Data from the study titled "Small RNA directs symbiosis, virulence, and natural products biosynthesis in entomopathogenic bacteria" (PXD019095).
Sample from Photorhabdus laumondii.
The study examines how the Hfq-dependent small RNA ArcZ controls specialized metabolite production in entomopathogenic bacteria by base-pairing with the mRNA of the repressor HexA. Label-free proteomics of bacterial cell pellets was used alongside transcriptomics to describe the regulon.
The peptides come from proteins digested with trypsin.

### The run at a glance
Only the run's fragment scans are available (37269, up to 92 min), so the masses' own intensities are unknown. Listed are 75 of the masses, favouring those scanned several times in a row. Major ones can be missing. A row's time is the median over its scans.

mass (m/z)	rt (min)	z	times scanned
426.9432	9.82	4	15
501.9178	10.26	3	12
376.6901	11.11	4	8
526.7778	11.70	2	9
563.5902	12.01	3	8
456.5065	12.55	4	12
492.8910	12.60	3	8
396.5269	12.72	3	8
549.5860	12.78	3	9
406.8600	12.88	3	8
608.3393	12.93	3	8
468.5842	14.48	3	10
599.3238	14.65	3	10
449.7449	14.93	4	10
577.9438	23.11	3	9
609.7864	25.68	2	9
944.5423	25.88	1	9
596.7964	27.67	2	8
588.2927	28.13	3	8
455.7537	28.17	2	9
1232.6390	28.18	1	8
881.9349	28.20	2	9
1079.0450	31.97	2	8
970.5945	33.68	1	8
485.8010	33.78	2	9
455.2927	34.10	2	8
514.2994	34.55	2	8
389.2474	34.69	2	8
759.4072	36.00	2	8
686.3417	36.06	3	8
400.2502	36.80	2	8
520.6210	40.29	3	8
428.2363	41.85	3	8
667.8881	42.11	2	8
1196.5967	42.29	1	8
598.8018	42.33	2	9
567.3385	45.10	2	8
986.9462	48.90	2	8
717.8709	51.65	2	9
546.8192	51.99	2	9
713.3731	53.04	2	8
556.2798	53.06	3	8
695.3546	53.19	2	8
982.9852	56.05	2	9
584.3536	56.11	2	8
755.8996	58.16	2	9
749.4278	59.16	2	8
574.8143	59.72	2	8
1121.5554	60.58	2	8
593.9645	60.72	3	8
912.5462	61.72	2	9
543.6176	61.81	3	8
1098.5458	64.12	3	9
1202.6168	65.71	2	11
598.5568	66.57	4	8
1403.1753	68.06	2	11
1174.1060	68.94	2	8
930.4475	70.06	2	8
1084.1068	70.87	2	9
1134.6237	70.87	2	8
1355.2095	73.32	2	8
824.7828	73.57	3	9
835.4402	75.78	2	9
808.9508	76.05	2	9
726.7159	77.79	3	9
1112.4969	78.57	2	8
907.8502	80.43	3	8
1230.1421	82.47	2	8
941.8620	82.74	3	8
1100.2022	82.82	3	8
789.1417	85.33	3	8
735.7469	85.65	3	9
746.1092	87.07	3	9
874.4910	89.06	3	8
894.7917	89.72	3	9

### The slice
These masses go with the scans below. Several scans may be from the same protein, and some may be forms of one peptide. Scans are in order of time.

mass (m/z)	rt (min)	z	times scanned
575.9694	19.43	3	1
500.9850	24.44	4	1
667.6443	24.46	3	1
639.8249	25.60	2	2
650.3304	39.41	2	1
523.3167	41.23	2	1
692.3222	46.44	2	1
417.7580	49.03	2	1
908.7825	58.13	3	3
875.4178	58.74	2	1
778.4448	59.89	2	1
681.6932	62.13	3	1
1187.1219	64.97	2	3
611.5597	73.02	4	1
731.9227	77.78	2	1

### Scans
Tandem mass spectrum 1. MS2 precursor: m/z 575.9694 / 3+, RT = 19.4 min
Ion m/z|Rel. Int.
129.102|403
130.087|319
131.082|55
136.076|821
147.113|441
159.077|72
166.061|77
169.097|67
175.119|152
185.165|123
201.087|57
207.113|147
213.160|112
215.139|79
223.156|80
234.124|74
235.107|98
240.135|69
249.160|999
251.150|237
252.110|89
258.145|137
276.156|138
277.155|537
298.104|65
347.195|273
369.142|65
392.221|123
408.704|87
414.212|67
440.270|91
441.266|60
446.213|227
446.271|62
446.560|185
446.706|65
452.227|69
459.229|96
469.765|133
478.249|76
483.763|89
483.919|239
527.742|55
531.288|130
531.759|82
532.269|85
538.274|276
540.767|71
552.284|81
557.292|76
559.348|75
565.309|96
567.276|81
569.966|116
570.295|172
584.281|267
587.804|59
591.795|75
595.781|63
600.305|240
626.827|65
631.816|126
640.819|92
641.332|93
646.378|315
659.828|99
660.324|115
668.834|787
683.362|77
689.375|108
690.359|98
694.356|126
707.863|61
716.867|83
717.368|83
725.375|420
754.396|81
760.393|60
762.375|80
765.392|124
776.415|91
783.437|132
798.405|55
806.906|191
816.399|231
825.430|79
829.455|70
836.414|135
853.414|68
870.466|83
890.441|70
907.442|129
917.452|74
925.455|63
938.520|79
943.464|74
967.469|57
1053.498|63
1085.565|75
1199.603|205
Proposed sequence: IYLHNNTSHSLVAEK
Estimated confidence: 99%
Also possible: -
Peak assignments: 129.102 = y1-H2O+, 130.087 = y1-NH3+, 136.076 = imm Y, 147.113 = y1+, 201.087 = int(AE), 223.156 = int(LH-CO), 249.160 = a2+, 251.150 = int(LH), 252.110 = int(HN), 258.145 = y2-H2O+, 276.156 = y2+, 277.155 = b2+, 347.195 = y3+, 392.221 = y7++, 414.212 = int(YLH), 483.919 = y13+++, 531.759 = b9-H2O++, 532.269 = b9-H2O++ iso1, 538.274 = y14+++, 540.767 = b9++, 559.348 = y5+, 569.966 = p-H2O+++, 570.295 = p-NH3+++, 584.281 = b10++, 591.795 = y11-NH3++, 600.305 = y11++, 631.816 = b11-H2O++, 640.819 = b11++, 646.378 = y6+, 659.828 = y12-H2O++, 660.324 = y12-NH3++, 668.834 = y12++, 690.359 = b12++, 716.867 = b13-H2O++, 717.368 = b13-NH3++, 725.375 = y13++, 783.437 = y7+, 806.906 = y14++, 870.466 = y8+, 925.455 = b8-H2O+, 943.464 = b8+, 1085.565 = y10+, 1199.603 = y11+
Likely also present: VIIAAHGNSLR [z=2] - 175.119 = y1+, 213.160 = b2+, 683.362 = y6+, 754.396 = y7+, 825.430 = y8+, 938.520 = y9+

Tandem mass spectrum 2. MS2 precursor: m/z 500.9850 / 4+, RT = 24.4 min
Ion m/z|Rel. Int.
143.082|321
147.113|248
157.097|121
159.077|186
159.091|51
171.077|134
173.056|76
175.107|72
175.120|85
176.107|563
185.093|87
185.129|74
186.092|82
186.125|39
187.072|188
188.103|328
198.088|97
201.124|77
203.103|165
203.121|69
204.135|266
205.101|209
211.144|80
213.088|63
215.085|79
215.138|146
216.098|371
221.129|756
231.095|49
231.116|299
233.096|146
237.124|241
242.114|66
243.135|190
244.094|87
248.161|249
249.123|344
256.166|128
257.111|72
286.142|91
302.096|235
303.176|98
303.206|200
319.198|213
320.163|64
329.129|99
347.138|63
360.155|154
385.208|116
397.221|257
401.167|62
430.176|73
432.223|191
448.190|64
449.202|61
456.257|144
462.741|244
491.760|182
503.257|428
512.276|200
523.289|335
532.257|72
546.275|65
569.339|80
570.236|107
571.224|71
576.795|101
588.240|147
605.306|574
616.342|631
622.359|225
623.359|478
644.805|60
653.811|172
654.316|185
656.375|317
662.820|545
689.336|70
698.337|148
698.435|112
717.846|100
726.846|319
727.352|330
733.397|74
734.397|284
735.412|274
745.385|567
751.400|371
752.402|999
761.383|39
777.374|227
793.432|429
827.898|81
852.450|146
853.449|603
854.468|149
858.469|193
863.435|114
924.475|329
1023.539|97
Proposed sequence: NTMTTGADGEVMHSLHATK
Estimated confidence: 99%
Also possible: -
Peak assignments: 147.113 = y1+, 188.103 = a2+, 198.088 = b2-H2O+, 216.098 = b2+, 244.094 = int(GAD), 248.161 = y2+, 286.142 = int(GEV), 302.096 = int(DGE), 319.198 = y3+, 329.129 = b3-H2O+, 347.138 = b3+, 360.155 = int(EVM), 397.221 = y7++, 401.167 = int(DGEV), 430.176 = b4-H2O+, 448.190 = b4+, 456.257 = y4+, 462.741 = y8++, 512.276 = y9++, 569.339 = y5+, 576.795 = y10++, 588.240 = b6-H2O+, 605.306 = y11++, 653.811 = y12-H2O++, 654.316 = y12-NH3++, 656.375 = y6+, 662.820 = y12++, 689.336 = y13-H2O++, 698.337 = y13++, 717.846 = y14-H2O++, 726.846 = y14++, 727.352 = y14++ iso1, 777.374 = y15++, 793.432 = y7+, 827.898 = y16++, 924.475 = y8+, 1023.539 = y9+
Likely also present: AALELAEQR [z=2] - 143.082 = b2+, 175.120 = y1+, 256.166 = b3+, 303.176 = y2+, 385.208 = b4+, 432.223 = y3+, 503.257 = y4+, 616.342 = y5+, 745.385 = y6+, 858.469 = y7+

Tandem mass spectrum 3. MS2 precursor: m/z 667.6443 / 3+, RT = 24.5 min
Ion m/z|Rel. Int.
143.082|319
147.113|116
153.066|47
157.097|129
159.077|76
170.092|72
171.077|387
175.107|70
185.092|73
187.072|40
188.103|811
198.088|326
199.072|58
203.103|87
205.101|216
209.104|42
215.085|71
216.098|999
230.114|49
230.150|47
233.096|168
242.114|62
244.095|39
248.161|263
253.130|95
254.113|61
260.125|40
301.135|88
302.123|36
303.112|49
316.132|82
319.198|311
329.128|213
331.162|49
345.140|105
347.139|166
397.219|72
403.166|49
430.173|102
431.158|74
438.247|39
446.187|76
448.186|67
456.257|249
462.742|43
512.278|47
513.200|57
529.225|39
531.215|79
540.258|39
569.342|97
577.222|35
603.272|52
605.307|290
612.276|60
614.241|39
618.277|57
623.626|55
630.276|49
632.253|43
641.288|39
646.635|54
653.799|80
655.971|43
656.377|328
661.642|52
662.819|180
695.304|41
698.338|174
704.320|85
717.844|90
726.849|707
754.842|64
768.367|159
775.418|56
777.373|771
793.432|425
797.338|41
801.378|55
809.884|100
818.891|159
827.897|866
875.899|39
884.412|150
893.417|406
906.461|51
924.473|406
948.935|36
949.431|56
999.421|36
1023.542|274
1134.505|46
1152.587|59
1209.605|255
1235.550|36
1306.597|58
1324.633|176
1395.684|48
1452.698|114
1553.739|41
Same neutral mass as scan 2, at another charge and at about the same time. Recurring here: scan 2's y9+, y9++, y11++, y12++, y13++, y14++, y15++ and y16++.
Proposed sequence: NTMTTGADGEVMHSLHATK
Estimated confidence: 99%
Also possible: -
Peak assignments: 147.113 = y1+, 159.077 = int(TG), 175.107 = int(TT-CO), 185.092 = int(TT-H2O), 187.072 = int(AD), 188.103 = a2+, 198.088 = b2-H2O+, 199.072 = b2-NH3+, 203.103 = int(TT), 205.101 = int(TM-CO), 209.104 = int(HA), 215.085 = int(TM-H2O), 216.098 = b2+, 230.114 = int(TGA), 230.150 = y2-H2O+, 233.096 = int(TM), 242.114 = int(TTG-H2O), 244.095 = int(GAD), 248.161 = y2+, 260.125 = int(TTG), 319.198 = y3+, 329.128 = b3-H2O+, 331.162 = int(TTGA), 345.140 = int(TGAD), 347.139 = b3+, 397.219 = y7++, 430.173 = b4-H2O+, 431.158 = b4-NH3+, 438.247 = y4-H2O+, 448.186 = b4+, 456.257 = y4+, 462.742 = y8++, 512.278 = y9++, 569.342 = y5+, 605.307 = y11++, 656.377 = y6+, 661.642 = p-H2O+++, 662.819 = y12++, 698.338 = y13++, 717.844 = y14-H2O++, 726.849 = y14++, 768.367 = y15-H2O++, 775.418 = y7-H2O+, 777.373 = y15++, 793.432 = y7+, 818.891 = y16-H2O++, 827.897 = y16++, 884.412 = y17-H2O++, 893.417 = y17++, 906.461 = y8-H2O+, 924.473 = y8+, 1023.542 = y9+, 1152.587 = y10+, 1209.605 = y11+, 1324.633 = y12+, 1452.698 = y14+, 1553.739 = y15+

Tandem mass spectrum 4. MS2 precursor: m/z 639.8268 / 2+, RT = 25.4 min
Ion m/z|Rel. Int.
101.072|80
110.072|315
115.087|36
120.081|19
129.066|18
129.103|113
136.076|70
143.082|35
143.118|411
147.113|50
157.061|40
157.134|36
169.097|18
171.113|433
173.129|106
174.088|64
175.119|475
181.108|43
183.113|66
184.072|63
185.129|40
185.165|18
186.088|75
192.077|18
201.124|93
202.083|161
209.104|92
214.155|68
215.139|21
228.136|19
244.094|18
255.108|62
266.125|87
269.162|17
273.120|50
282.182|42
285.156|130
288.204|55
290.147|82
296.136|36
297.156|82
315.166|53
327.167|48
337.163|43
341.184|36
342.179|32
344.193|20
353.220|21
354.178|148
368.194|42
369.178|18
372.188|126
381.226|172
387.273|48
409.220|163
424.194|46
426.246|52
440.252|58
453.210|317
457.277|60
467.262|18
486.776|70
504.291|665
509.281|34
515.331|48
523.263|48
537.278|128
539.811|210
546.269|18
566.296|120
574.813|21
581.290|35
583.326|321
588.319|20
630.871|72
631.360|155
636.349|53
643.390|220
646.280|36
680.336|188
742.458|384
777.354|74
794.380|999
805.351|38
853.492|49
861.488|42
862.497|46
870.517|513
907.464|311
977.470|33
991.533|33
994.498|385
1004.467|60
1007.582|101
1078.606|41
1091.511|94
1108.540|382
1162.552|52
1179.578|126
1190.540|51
Proposed sequence: VANSINNIYDR
Estimated confidence: 99%
Also possible: -
Peak assignments: 136.076 = imm Y, 143.118 = a2+, 171.113 = b2+, 174.088 = int(NS-CO), 175.119 = y1+, 184.072 = int(NS-H2O), 186.088 = int(AN), 202.083 = int(NS), 228.136 = int(IN), 273.120 = y2-NH3+, 285.156 = b3+, 290.147 = y2+, 297.156 = int(NSI-H2O), 315.166 = int(NSI), 342.179 = int(INN), 344.193 = a4+, 354.178 = b4-H2O+, 372.188 = b4+, 453.210 = y3+, 467.262 = b5-H2O+, 566.296 = y4+, 680.336 = y5+, 777.354 = y6-NH3+, 794.380 = y6+, 907.464 = y7+, 977.470 = y8-NH3+, 994.498 = y8+, 1091.511 = y9-NH3+, 1108.540 = y9+, 1162.552 = y10-NH3+, 1179.578 = y10+
Likely also present: ISAHQVQQVLR [z=2] - 201.124 = b2+, 288.204 = y2+, 387.273 = y3+, 409.220 = b4+, 515.331 = y4+, 537.278 = b5+, 636.349 = b6+, 643.390 = y5+, 742.458 = y6+, 870.517 = y7+, 991.533 = b9+, 1007.582 = y8+, 1078.606 = y9+

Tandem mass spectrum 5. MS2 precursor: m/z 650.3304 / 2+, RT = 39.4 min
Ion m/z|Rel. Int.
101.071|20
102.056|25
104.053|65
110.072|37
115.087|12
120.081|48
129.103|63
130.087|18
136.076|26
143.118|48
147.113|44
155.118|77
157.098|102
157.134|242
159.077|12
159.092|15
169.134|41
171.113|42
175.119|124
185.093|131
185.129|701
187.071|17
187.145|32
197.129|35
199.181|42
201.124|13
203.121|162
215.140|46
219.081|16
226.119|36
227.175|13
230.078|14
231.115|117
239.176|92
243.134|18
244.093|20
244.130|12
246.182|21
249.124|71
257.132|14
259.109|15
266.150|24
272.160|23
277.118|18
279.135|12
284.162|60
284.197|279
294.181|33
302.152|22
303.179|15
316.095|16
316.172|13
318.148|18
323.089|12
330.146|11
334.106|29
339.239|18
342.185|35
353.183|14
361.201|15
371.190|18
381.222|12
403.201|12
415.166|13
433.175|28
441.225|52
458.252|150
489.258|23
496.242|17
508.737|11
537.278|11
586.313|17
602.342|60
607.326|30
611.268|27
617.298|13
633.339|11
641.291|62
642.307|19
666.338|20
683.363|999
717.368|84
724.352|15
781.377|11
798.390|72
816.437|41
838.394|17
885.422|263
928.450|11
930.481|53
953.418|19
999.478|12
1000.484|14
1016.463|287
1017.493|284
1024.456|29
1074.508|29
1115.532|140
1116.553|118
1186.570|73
Proposed sequence: IAVMSDPQPWR
Estimated confidence: 99%
Also possible: -
Peak assignments: 101.071 = imm Q, 104.053 = imm M, 143.118 = int(AV-CO), 157.134 = a2+, 159.092 = imm W, 171.113 = int(AV), 175.119 = y1+, 185.129 = b2+, 203.121 = int(VM-CO), 219.081 = int(MS), 226.119 = int(PQ), 231.115 = int(VM), 284.197 = b3+, 302.152 = int(AVM), 316.095 = int(MSD-H2O), 318.148 = int(VMS), 334.106 = int(MSD), 342.185 = y5++, 361.201 = y2+, 433.175 = int(VMSD), 441.225 = y3-NH3+, 458.252 = y3+, 508.737 = y8++, 586.313 = y4+, 617.298 = b6+, 666.338 = y5-NH3+, 683.363 = y5+, 798.390 = y6+, 885.422 = y7+, 1016.463 = y8+, 1115.532 = y9+, 1116.553 = y9+ iso1, 1186.570 = y10+

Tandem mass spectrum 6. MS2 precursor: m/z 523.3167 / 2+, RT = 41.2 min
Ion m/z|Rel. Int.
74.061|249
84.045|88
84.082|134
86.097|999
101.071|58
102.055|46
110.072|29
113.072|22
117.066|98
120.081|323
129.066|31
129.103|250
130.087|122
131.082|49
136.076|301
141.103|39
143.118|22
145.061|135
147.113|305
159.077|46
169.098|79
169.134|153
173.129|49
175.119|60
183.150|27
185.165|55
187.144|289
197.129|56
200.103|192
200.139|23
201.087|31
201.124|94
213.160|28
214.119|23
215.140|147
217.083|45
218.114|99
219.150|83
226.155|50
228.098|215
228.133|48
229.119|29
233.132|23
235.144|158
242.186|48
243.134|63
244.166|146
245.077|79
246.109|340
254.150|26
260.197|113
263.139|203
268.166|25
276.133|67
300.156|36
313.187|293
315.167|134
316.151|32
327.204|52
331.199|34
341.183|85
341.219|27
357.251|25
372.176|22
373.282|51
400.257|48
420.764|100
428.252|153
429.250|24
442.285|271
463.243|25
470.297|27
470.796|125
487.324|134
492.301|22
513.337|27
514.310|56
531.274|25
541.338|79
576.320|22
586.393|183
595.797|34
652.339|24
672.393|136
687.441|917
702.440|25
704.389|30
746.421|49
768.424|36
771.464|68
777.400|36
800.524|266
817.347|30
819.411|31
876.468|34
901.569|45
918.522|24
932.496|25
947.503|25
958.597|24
Proposed sequence: SGTITVNLLK
Estimated confidence: 99%
Also possible: -
Peak assignments: 74.061 = imm T, 84.082 = imm K-NH3, 86.097 = imm L/I, 117.066 = a2+, 129.103 = y1-H2O+, 130.087 = y1-NH3+, 131.082 = int(GT-CO), 145.061 = b2+, 147.113 = y1+, 159.077 = int(GT), 173.129 = int(TV-CO), 187.144 = int(TI-CO), 197.129 = int(TI-H2O), 200.139 = int(NL-CO), 201.124 = int(TV), 214.119 = int(VN), 215.140 = int(TI), 218.114 = a3+, 228.098 = b3-H2O+, 228.133 = int(NL), 242.186 = y2-H2O+, 246.109 = b3+, 260.197 = y2+, 315.167 = int(TVN), 327.204 = int(VNL), 341.183 = b4-H2O+, 341.219 = int(NLL), 373.282 = y3+, 428.252 = int(ITVN), 429.250 = int(ITVN) iso1, 442.285 = y8-H2O++, 470.297 = y4-NH3+, 470.796 = y9-H2O++, 487.324 = y4+, 514.310 = p-H2O++, 586.393 = y5+, 687.441 = y6+, 768.424 = b8-H2O+, 800.524 = y7+, 901.569 = y8+, 958.597 = y9+
Likely also present: GAFVSEVLPK [z=2] - 129.066 = b2+, 244.166 = y2+, 276.133 = b3+, 357.251 = y3+, 672.393 = y6+, 771.464 = y7+, 918.522 = y8+

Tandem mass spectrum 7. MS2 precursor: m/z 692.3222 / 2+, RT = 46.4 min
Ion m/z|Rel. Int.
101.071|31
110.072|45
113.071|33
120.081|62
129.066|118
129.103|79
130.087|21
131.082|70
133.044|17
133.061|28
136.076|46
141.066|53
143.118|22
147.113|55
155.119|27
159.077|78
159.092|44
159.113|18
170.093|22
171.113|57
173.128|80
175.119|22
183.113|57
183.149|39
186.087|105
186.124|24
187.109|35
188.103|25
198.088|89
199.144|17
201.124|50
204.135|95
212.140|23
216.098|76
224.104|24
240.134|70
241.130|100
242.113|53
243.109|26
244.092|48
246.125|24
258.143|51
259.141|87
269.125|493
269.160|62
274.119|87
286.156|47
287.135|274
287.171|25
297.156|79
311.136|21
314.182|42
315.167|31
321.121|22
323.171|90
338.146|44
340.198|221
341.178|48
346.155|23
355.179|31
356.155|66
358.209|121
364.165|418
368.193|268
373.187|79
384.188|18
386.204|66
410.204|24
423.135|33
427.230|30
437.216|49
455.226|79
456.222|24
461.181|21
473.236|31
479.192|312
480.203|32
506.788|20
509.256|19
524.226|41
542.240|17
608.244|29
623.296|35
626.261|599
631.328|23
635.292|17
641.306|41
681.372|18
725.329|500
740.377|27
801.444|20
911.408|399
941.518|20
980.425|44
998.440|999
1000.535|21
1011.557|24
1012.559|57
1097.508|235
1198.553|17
Proposed sequence: AGGTVSWVFDC[Carbamidomethyl]GK
Estimated confidence: 99%
Also possible: -
Peak assignments: 101.071 = a2+, 120.081 = imm F, 129.066 = b2+, 129.103 = y1-H2O+, 130.087 = y1-NH3+, 131.082 = int(GT-CO), 133.044 = imm C(cam), 141.066 = int(GT-H2O), 147.113 = y1+, 159.077 = int(GT), 159.092 = imm W, 173.128 = int(TV-CO), 183.113 = int(TV-H2O), 186.087 = b3+, 186.124 = y2-H2O+, 187.109 = y2-NH3+, 198.088 = int(GGT-H2O), 201.124 = int(TV), 204.135 = y2+, 216.098 = int(GGT), 240.134 = int(GTV-H2O), 246.125 = int(SW-CO), 258.143 = int(GTV), 259.141 = a4+, 269.125 = b4-H2O+, 274.119 = int(SW), 286.156 = int(WV), 287.135 = b4+, 315.167 = int(GGTV), 346.155 = y3-H2O+, 355.179 = int(VSW-H2O), 358.209 = a5+, 364.165 = y3+, 368.193 = b5-H2O+, 373.187 = int(VSW), 386.204 = b5+, 423.135 = int(FDC[Carbamidomethyl]), 455.226 = b6-H2O+, 456.222 = b6-H2O+ iso1, 461.181 = y4-H2O+, 473.236 = b6+, 479.192 = y4+, 480.203 = y4+ iso1, 608.244 = y5-H2O+, 626.261 = y5+, 641.306 = b7-H2O+, 725.329 = y6+, 740.377 = b8-H2O+, 911.408 = y7+, 980.425 = y8-H2O+, 998.440 = y8+, 1097.508 = y9+, 1198.553 = y10+

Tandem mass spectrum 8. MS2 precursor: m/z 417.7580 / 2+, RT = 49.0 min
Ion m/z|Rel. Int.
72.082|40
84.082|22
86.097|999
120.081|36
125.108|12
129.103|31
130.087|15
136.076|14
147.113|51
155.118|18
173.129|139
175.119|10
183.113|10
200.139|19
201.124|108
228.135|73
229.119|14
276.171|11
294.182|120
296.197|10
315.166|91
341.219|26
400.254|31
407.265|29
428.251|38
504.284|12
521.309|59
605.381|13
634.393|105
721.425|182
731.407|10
Proposed sequence: LSINIFK
Estimated confidence: 99%
Also possible: -
Peak assignments: 84.082 = imm K-NH3, 86.097 = imm L/I, 120.081 = imm F, 129.103 = y1-H2O+, 130.087 = y1-NH3+, 147.113 = y1+, 173.129 = a2+, 183.113 = b2-H2O+, 200.139 = int(IN-CO), 201.124 = b2+, 228.135 = int(IN), 276.171 = y2-H2O+, 294.182 = y2+, 296.197 = b3-H2O+, 315.166 = int(SIN), 341.219 = int(INI), 400.254 = a4+, 407.265 = y3+, 428.251 = b4+, 504.284 = y4-NH3+, 521.309 = y4+, 634.393 = y5+, 721.425 = y6+

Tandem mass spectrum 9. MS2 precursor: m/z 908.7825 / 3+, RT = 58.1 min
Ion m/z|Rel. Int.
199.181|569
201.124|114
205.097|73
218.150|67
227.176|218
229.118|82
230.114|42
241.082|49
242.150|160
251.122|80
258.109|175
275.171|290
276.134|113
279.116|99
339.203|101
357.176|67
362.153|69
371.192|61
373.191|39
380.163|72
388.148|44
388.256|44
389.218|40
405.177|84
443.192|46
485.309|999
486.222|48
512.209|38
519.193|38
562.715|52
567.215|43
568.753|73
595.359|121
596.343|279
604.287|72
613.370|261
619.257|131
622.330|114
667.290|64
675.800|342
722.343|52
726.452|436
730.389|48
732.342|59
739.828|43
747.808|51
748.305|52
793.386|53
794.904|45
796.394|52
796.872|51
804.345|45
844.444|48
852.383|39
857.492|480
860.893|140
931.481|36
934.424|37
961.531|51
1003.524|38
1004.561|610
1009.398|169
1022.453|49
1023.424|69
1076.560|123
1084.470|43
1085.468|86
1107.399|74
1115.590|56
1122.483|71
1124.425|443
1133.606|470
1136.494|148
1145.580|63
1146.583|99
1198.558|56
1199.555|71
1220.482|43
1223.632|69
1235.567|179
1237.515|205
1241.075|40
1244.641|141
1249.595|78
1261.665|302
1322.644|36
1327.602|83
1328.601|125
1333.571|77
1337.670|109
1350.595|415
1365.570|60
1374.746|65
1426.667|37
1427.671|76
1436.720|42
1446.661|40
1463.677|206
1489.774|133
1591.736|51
Proposed sequence: unidentified

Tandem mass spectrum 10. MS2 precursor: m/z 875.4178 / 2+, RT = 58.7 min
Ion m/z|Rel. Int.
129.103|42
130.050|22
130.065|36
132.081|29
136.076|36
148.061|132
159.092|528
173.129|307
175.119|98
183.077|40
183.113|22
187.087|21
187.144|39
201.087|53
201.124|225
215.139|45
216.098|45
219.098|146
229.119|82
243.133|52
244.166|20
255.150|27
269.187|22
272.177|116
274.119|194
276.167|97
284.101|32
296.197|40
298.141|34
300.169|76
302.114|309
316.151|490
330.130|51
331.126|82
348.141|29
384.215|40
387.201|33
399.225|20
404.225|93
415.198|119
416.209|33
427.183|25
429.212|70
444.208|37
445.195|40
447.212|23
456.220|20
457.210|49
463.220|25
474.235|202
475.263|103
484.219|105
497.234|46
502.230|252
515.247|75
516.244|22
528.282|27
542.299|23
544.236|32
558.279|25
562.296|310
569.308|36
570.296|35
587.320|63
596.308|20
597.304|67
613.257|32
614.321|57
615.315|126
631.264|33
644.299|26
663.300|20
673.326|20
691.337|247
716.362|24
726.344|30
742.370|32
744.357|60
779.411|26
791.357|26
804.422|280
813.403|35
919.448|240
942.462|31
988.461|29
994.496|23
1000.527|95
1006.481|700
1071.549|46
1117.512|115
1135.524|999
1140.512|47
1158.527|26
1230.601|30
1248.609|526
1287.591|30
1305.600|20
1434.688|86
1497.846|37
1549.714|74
Proposed sequence: SLDWLESDLESAQTR
Estimated confidence: 99%
Also possible: -
Peak assignments: 159.092 = imm W, 173.129 = a2+, 175.119 = y1+, 183.113 = b2-H2O+, 201.124 = b2+, 215.139 = int(LE-CO), 229.119 = int(LD), 243.133 = int(LE), 272.177 = int(WL-CO), 274.119 = int(DW-CO), 276.167 = y2+, 298.141 = b3-H2O+, 300.169 = int(WL), 302.114 = int(DW), 316.151 = b3+, 387.201 = y3-NH3+, 404.225 = y3+, 415.198 = int(LDW), 429.212 = int(WLE), 445.195 = int(LESD), 474.235 = a4+, 475.263 = y4+, 484.219 = b4-H2O+, 502.230 = b4+, 516.244 = int(WLES), 528.282 = int(LDWL), 544.236 = int(DWLE), 562.296 = y5+, 587.320 = a5+, 597.304 = b5-H2O+, 615.315 = b5+, 673.326 = y6-H2O+, 691.337 = y6+, 716.362 = a6+, 726.344 = b6-H2O+, 744.357 = b6+, 804.422 = y7+, 919.448 = y8+, 1006.481 = y9+, 1117.512 = y10-H2O+, 1135.524 = y10+, 1230.601 = y11-H2O+, 1248.609 = y11+, 1434.688 = y12+, 1549.714 = y13+
Likely also present: SQDLAVQAEESFVEAE [z=2] - 148.061 = y1+, 216.098 = b2+, 219.098 = y2+, 331.126 = b3+, 348.141 = y3+, 444.208 = b4+, 447.212 = y4+, 515.247 = b5+, 614.321 = b6+, 742.370 = b7+, 813.403 = b8+, 942.462 = b9+, 1158.527 = b11+, 1305.600 = b12+

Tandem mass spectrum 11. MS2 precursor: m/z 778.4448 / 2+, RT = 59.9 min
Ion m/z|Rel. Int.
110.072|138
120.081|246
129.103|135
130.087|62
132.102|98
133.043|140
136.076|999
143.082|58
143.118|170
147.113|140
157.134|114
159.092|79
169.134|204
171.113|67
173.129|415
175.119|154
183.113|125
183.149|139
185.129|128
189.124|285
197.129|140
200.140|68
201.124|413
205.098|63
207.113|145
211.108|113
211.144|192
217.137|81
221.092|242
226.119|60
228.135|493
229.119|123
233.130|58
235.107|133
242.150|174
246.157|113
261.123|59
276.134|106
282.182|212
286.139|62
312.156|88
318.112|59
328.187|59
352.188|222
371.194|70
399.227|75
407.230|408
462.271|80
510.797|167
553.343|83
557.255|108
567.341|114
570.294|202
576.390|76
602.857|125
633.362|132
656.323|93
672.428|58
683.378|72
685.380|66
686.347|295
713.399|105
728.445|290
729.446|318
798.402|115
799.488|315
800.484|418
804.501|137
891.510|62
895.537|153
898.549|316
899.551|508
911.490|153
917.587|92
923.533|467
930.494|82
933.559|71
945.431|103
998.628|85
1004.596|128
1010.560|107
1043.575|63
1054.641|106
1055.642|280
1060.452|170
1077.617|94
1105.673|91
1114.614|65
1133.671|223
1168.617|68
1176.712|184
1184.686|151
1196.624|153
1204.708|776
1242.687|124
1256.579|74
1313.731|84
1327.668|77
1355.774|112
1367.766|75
Proposed sequence: TVIQDRPLPLAYGI
Estimated confidence: 99%
Also possible: -
Peak assignments: 132.102 = y1+, 136.076 = imm Y, 171.113 = y2-H2O+, 173.129 = a2+, 183.113 = b2-H2O+, 189.124 = y2+, 201.124 = b2+, 282.182 = int(PLA), 352.188 = y3+, 462.271 = b8++, 510.797 = b9++, 567.341 = b10++, 602.857 = b11++, 633.362 = y6+, 713.399 = b6+, 895.537 = a8+, 923.533 = b8+, 1105.673 = a10+, 1133.671 = b10+, 1176.712 = a11+, 1204.708 = b11+, 1242.687 = y11+, 1355.774 = y12+, 1367.766 = b12+
Likely also present: AAVEEGVVAGGGVALVR [z=2] - 143.082 = b2+, 175.119 = y1+, 242.150 = b3+, 371.194 = b4+, 557.255 = b6+, 656.323 = b7+, 728.445 = y8+, 799.488 = y9+, 898.549 = y10+, 1054.641 = y12+

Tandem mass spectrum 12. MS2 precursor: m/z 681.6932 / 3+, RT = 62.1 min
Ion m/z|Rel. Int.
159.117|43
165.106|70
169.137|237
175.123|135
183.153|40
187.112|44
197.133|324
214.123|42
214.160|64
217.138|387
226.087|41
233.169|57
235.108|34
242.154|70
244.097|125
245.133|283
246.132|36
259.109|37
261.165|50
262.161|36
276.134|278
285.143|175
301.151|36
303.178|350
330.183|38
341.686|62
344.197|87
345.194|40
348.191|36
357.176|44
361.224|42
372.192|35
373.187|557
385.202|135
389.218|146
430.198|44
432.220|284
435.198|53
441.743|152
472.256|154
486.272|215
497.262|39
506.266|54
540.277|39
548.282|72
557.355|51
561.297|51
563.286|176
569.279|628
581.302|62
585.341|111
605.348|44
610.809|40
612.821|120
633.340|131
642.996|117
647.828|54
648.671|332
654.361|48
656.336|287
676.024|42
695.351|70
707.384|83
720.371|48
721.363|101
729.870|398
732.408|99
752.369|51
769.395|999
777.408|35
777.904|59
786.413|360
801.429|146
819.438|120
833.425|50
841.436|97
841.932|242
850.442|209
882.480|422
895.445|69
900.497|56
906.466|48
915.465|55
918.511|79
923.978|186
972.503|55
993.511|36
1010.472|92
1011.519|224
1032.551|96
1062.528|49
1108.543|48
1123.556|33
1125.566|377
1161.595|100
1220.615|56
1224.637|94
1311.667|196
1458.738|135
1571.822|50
Proposed sequence: VPFQLFSVNELSLHEQR
Estimated confidence: 99%
Also possible: -
Peak assignments: 159.117 = int(SV-CO), 187.112 = int(SV), 214.123 = int(VN), 214.160 = int(QL-CO), 217.138 = int(PF-CO), 226.087 = int(NE-H2O), 233.169 = int(LF-CO), 235.108 = int(FS), 242.154 = int(QL), 244.097 = int(NE), 245.133 = int(PF), 246.132 = int(PF) iso1, 261.165 = int(LF), 276.134 = y4-H2O++, 285.143 = y4++, 301.151 = int(SVN), 303.178 = y2+, 330.183 = int(LFS-H2O), 341.686 = y5++, 344.197 = b3+, 348.191 = int(LFS), 357.176 = int(NEL), 373.187 = int(PFQ), 385.202 = y6++, 389.218 = int(FQL), 430.198 = int(SVNE), 432.220 = y3+, 441.743 = y7++, 472.256 = b4+, 486.272 = int(PFQL), 497.262 = y8-H2O++, 506.266 = y8++, 563.286 = y9++, 569.279 = y4+, 585.341 = b5+, 612.821 = y10++, 633.340 = int(PFQLF), 647.828 = y11-NH3++, 648.671 = y16+++, 656.336 = y11++, 676.024 = p-NH3+++, 720.371 = int(PFQLFS), 721.363 = y12-NH3++, 729.870 = y12++, 732.408 = b6+, 752.369 = y6-NH3+, 769.395 = y6+, 777.408 = y13-H2O++, 777.904 = y13-NH3++, 786.413 = y13++, 801.429 = b7-H2O+, 819.438 = b7+, 841.436 = y14-H2O++, 841.932 = y14-NH3++, 850.442 = y14++, 882.480 = y7+, 900.497 = b8-H2O+, 915.465 = y15-NH3++, 918.511 = b8+, 923.978 = y15++, 972.503 = y16++, 993.511 = y8-H2O+, 1011.519 = y8+, 1032.551 = b9+, 1108.543 = y9-NH3+, 1125.566 = y9+, 1161.595 = b10+, 1224.637 = y10+, 1311.667 = y11+, 1458.738 = y12+, 1571.822 = y13+

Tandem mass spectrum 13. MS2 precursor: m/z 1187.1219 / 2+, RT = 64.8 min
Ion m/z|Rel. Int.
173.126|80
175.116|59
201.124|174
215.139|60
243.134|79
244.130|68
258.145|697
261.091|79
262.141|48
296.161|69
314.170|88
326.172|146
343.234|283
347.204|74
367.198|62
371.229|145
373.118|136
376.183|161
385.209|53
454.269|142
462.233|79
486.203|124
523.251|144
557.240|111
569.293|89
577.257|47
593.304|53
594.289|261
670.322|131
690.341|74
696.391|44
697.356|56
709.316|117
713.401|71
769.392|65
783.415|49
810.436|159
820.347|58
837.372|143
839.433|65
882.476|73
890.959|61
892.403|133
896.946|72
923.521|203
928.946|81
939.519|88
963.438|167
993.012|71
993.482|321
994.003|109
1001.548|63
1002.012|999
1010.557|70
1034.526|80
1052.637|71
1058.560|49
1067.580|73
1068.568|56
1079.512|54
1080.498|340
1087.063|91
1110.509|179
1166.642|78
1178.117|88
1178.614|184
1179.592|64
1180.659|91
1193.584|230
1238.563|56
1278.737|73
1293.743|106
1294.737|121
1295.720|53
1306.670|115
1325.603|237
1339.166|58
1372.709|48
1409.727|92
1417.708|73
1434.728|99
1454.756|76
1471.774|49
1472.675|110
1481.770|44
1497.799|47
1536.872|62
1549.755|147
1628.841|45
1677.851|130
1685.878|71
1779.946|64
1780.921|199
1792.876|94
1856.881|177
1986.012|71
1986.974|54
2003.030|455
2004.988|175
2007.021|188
Proposed sequence: not identified

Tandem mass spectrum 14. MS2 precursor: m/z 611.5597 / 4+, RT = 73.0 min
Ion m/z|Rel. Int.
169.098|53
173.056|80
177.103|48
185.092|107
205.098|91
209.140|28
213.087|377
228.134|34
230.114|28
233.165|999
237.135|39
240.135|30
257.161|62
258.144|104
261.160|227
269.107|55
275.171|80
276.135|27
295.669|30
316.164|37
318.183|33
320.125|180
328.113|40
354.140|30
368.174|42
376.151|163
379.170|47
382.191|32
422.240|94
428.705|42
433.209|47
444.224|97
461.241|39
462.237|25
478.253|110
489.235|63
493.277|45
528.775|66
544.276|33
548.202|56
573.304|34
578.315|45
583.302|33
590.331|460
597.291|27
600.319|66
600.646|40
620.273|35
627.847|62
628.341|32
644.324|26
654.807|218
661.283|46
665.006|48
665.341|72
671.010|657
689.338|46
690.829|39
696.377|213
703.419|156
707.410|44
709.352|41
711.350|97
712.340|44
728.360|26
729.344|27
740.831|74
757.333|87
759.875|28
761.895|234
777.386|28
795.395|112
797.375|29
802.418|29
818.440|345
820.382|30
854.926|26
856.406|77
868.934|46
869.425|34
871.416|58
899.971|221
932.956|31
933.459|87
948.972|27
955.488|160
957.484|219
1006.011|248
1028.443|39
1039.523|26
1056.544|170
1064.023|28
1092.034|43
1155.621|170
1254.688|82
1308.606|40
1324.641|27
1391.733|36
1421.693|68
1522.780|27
Proposed sequence: LFGDPDYLMHVVTHDLPAFQK
Estimated confidence: 99%
Also possible: -
Peak assignments: 169.098 = int(PA), 173.056 = int(GD), 177.103 = int(FG-CO), 185.092 = int(DP-CO), 205.098 = int(FG), 209.140 = int(HV-CO), 213.087 = int(DP), 233.165 = a2+, 237.135 = int(HV), 257.161 = y2-H2O+, 258.144 = y2-NH3+, 261.160 = b2+, 269.107 = int(MH), 275.171 = y2+, 276.135 = int(FQ), 295.669 = y5++, 316.164 = int(PAF), 318.183 = b3+, 320.125 = int(FGD), 328.113 = int(DPD), 354.140 = int(THD), 368.174 = int(MHV), 376.151 = int(PDY), 382.191 = int(LMH), 422.240 = y3+, 433.209 = b4+, 444.224 = int(PAFQ), 478.253 = y8++, 489.235 = int(PDYL), 493.277 = y4+, 528.775 = y9++, 573.304 = y5-NH3+, 578.315 = y10++, 590.331 = y5+, 600.319 = y15+++, 600.646 = y15+++ iso1, 620.273 = int(PDYLM), 627.847 = y11++, 628.341 = y11++ iso1, 671.010 = y17+++, 696.377 = y12++, 703.419 = y6+, 709.352 = y18+++, 728.360 = y19+++, 757.333 = int(PDYLMH), 761.895 = y13++, 777.386 = y20+++, 818.440 = y7+, 899.971 = y15++, 948.972 = y16-NH3++, 957.484 = y16++, 1006.011 = y17++, 1039.523 = y9-NH3+, 1056.544 = y9+, 1092.034 = y19++, 1155.621 = y10+, 1254.688 = y11+, 1391.733 = y12+, 1522.780 = y13+

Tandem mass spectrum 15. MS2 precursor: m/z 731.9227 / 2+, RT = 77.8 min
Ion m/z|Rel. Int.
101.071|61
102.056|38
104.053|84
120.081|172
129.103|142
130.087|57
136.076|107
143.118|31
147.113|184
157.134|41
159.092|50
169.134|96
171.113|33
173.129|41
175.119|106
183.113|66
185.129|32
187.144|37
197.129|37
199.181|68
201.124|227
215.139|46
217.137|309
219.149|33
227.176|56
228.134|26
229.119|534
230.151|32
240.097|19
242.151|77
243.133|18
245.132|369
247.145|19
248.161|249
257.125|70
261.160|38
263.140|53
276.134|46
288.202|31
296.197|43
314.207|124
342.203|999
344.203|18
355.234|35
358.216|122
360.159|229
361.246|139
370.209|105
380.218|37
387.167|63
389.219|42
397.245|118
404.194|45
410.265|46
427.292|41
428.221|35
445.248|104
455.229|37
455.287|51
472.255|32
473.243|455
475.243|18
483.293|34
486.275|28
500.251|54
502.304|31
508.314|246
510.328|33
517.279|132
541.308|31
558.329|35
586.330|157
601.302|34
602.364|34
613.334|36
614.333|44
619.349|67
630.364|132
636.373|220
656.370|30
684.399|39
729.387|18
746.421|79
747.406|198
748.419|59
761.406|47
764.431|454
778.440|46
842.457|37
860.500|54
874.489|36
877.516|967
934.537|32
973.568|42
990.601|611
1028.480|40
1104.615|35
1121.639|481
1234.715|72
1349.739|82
Proposed sequence: LDIMIIQQFLTK
Estimated confidence: 99%
Also possible: -
Peak assignments: 101.071 = imm Q, 104.053 = imm M, 120.081 = imm F, 129.103 = y1-H2O+, 130.087 = y1-NH3+, 147.113 = y1+, 187.144 = int(LT-CO), 197.129 = int(LT-H2O), 199.181 = int(II-CO), 201.124 = a2+, 215.139 = int(LT), 217.137 = int(IM-CO), 227.176 = int(II), 229.119 = b2+, 230.151 = y2-H2O+, 242.151 = int(IQ), 245.132 = int(IM), 248.161 = y2+, 257.125 = int(QQ), 261.160 = int(FL), 276.134 = int(QF), 314.207 = a3+, 342.203 = b3+, 355.234 = int(IIQ), 358.216 = int(IMI), 360.159 = int(DIM), 361.246 = y3+, 370.209 = int(IQQ), 389.219 = int(QFL), 404.194 = int(QQF), 445.248 = a4+, 455.229 = b4-H2O+, 473.243 = b4+, 483.293 = int(IIQQ), 486.275 = int(MIIQ), 508.314 = y4+, 517.279 = int(IQQF), 558.329 = a5+, 586.330 = b5+, 619.349 = y5-NH3+, 636.373 = y5+, 746.421 = y6-H2O+, 747.406 = y6-NH3+, 748.419 = y6-NH3+ iso1, 764.431 = y6+, 877.516 = y7+, 973.568 = y8-NH3+, 990.601 = y8+, 1104.615 = y9-NH3+, 1121.639 = y9+, 1234.715 = y10+

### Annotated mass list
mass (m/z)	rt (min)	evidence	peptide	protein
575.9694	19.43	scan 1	IYLHNNTSHSLVAEK	Calcineurin-like phosphoesterase domain-containing protein (A0A6L9JQH1)
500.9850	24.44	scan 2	NTMTTGADGEVMHSLHATK	DUF3277 family protein (A0A6L9JQ43)
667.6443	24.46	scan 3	NTMTTGADGEVMHSLHATK	DUF3277 family protein (A0A6L9JQ43)
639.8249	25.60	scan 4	VANSINNIYDR	Calcineurin-like phosphoesterase domain-containing protein (A0A6L9JQH1)
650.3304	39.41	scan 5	IAVMSDPQPWR	Calcineurin-like phosphoesterase domain-containing protein (A0A6L9JQH1)
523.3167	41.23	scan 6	SGTITVNLLK	DUF3277 family protein (A0A6L9JQ43)
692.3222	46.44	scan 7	AGGTVSWVFDC[Carbamidomethyl]GK	DUF3277 family protein (A0A6L9JQ43)
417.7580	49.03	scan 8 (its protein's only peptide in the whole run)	LSINIFK	Uncharacterized protein (A0A6L9JRH5) (rests on one peptide)
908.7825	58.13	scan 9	unknown	-
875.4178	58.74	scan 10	SLDWLESDLESAQTR	Calcineurin-like phosphoesterase domain-containing protein (A0A6L9JQH1)
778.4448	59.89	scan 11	TVIQDRPLPLAYGI	Winged helix-turn-helix transcriptional regulator (A0A6L9JR09)
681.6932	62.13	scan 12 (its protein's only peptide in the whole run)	VPFQLFSVNELSLHEQR	cbiG (rests on one peptide)
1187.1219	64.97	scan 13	unknown	-
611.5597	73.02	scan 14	LFGDPDYLMHVVTHDLPAFQK	Winged helix-turn-helix transcriptional regulator (A0A6L9JR09)
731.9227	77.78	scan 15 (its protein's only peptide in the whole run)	LDIMIIQQFLTK	GNAT family N-acetyltransferase (A0A6L9JHA0) (rests on one peptide)

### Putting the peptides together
- Scans 1, 4, 5 and 10: 4 peptides of Calcineurin-like phosphoesterase domain-containing protein (GPY51_14615, A0A6L9JQH1). These scans cover residues 48-62, 167-177, 199-209 and 346-360 of its 465 residues.
- Scans 2, 3, 6 and 7: 3 peptides of DUF3277 family protein (GPY51_13670, A0A6L9JQ43). These scans cover residues 42-70 and 126-138 of its 146 residues.
- Scans 11 and 14: 2 peptides of Winged helix-turn-helix transcriptional regulator (GPY51_23815, A0A6L9JR09). These scans cover residues 98-118 and 141-154 of its 154 residues.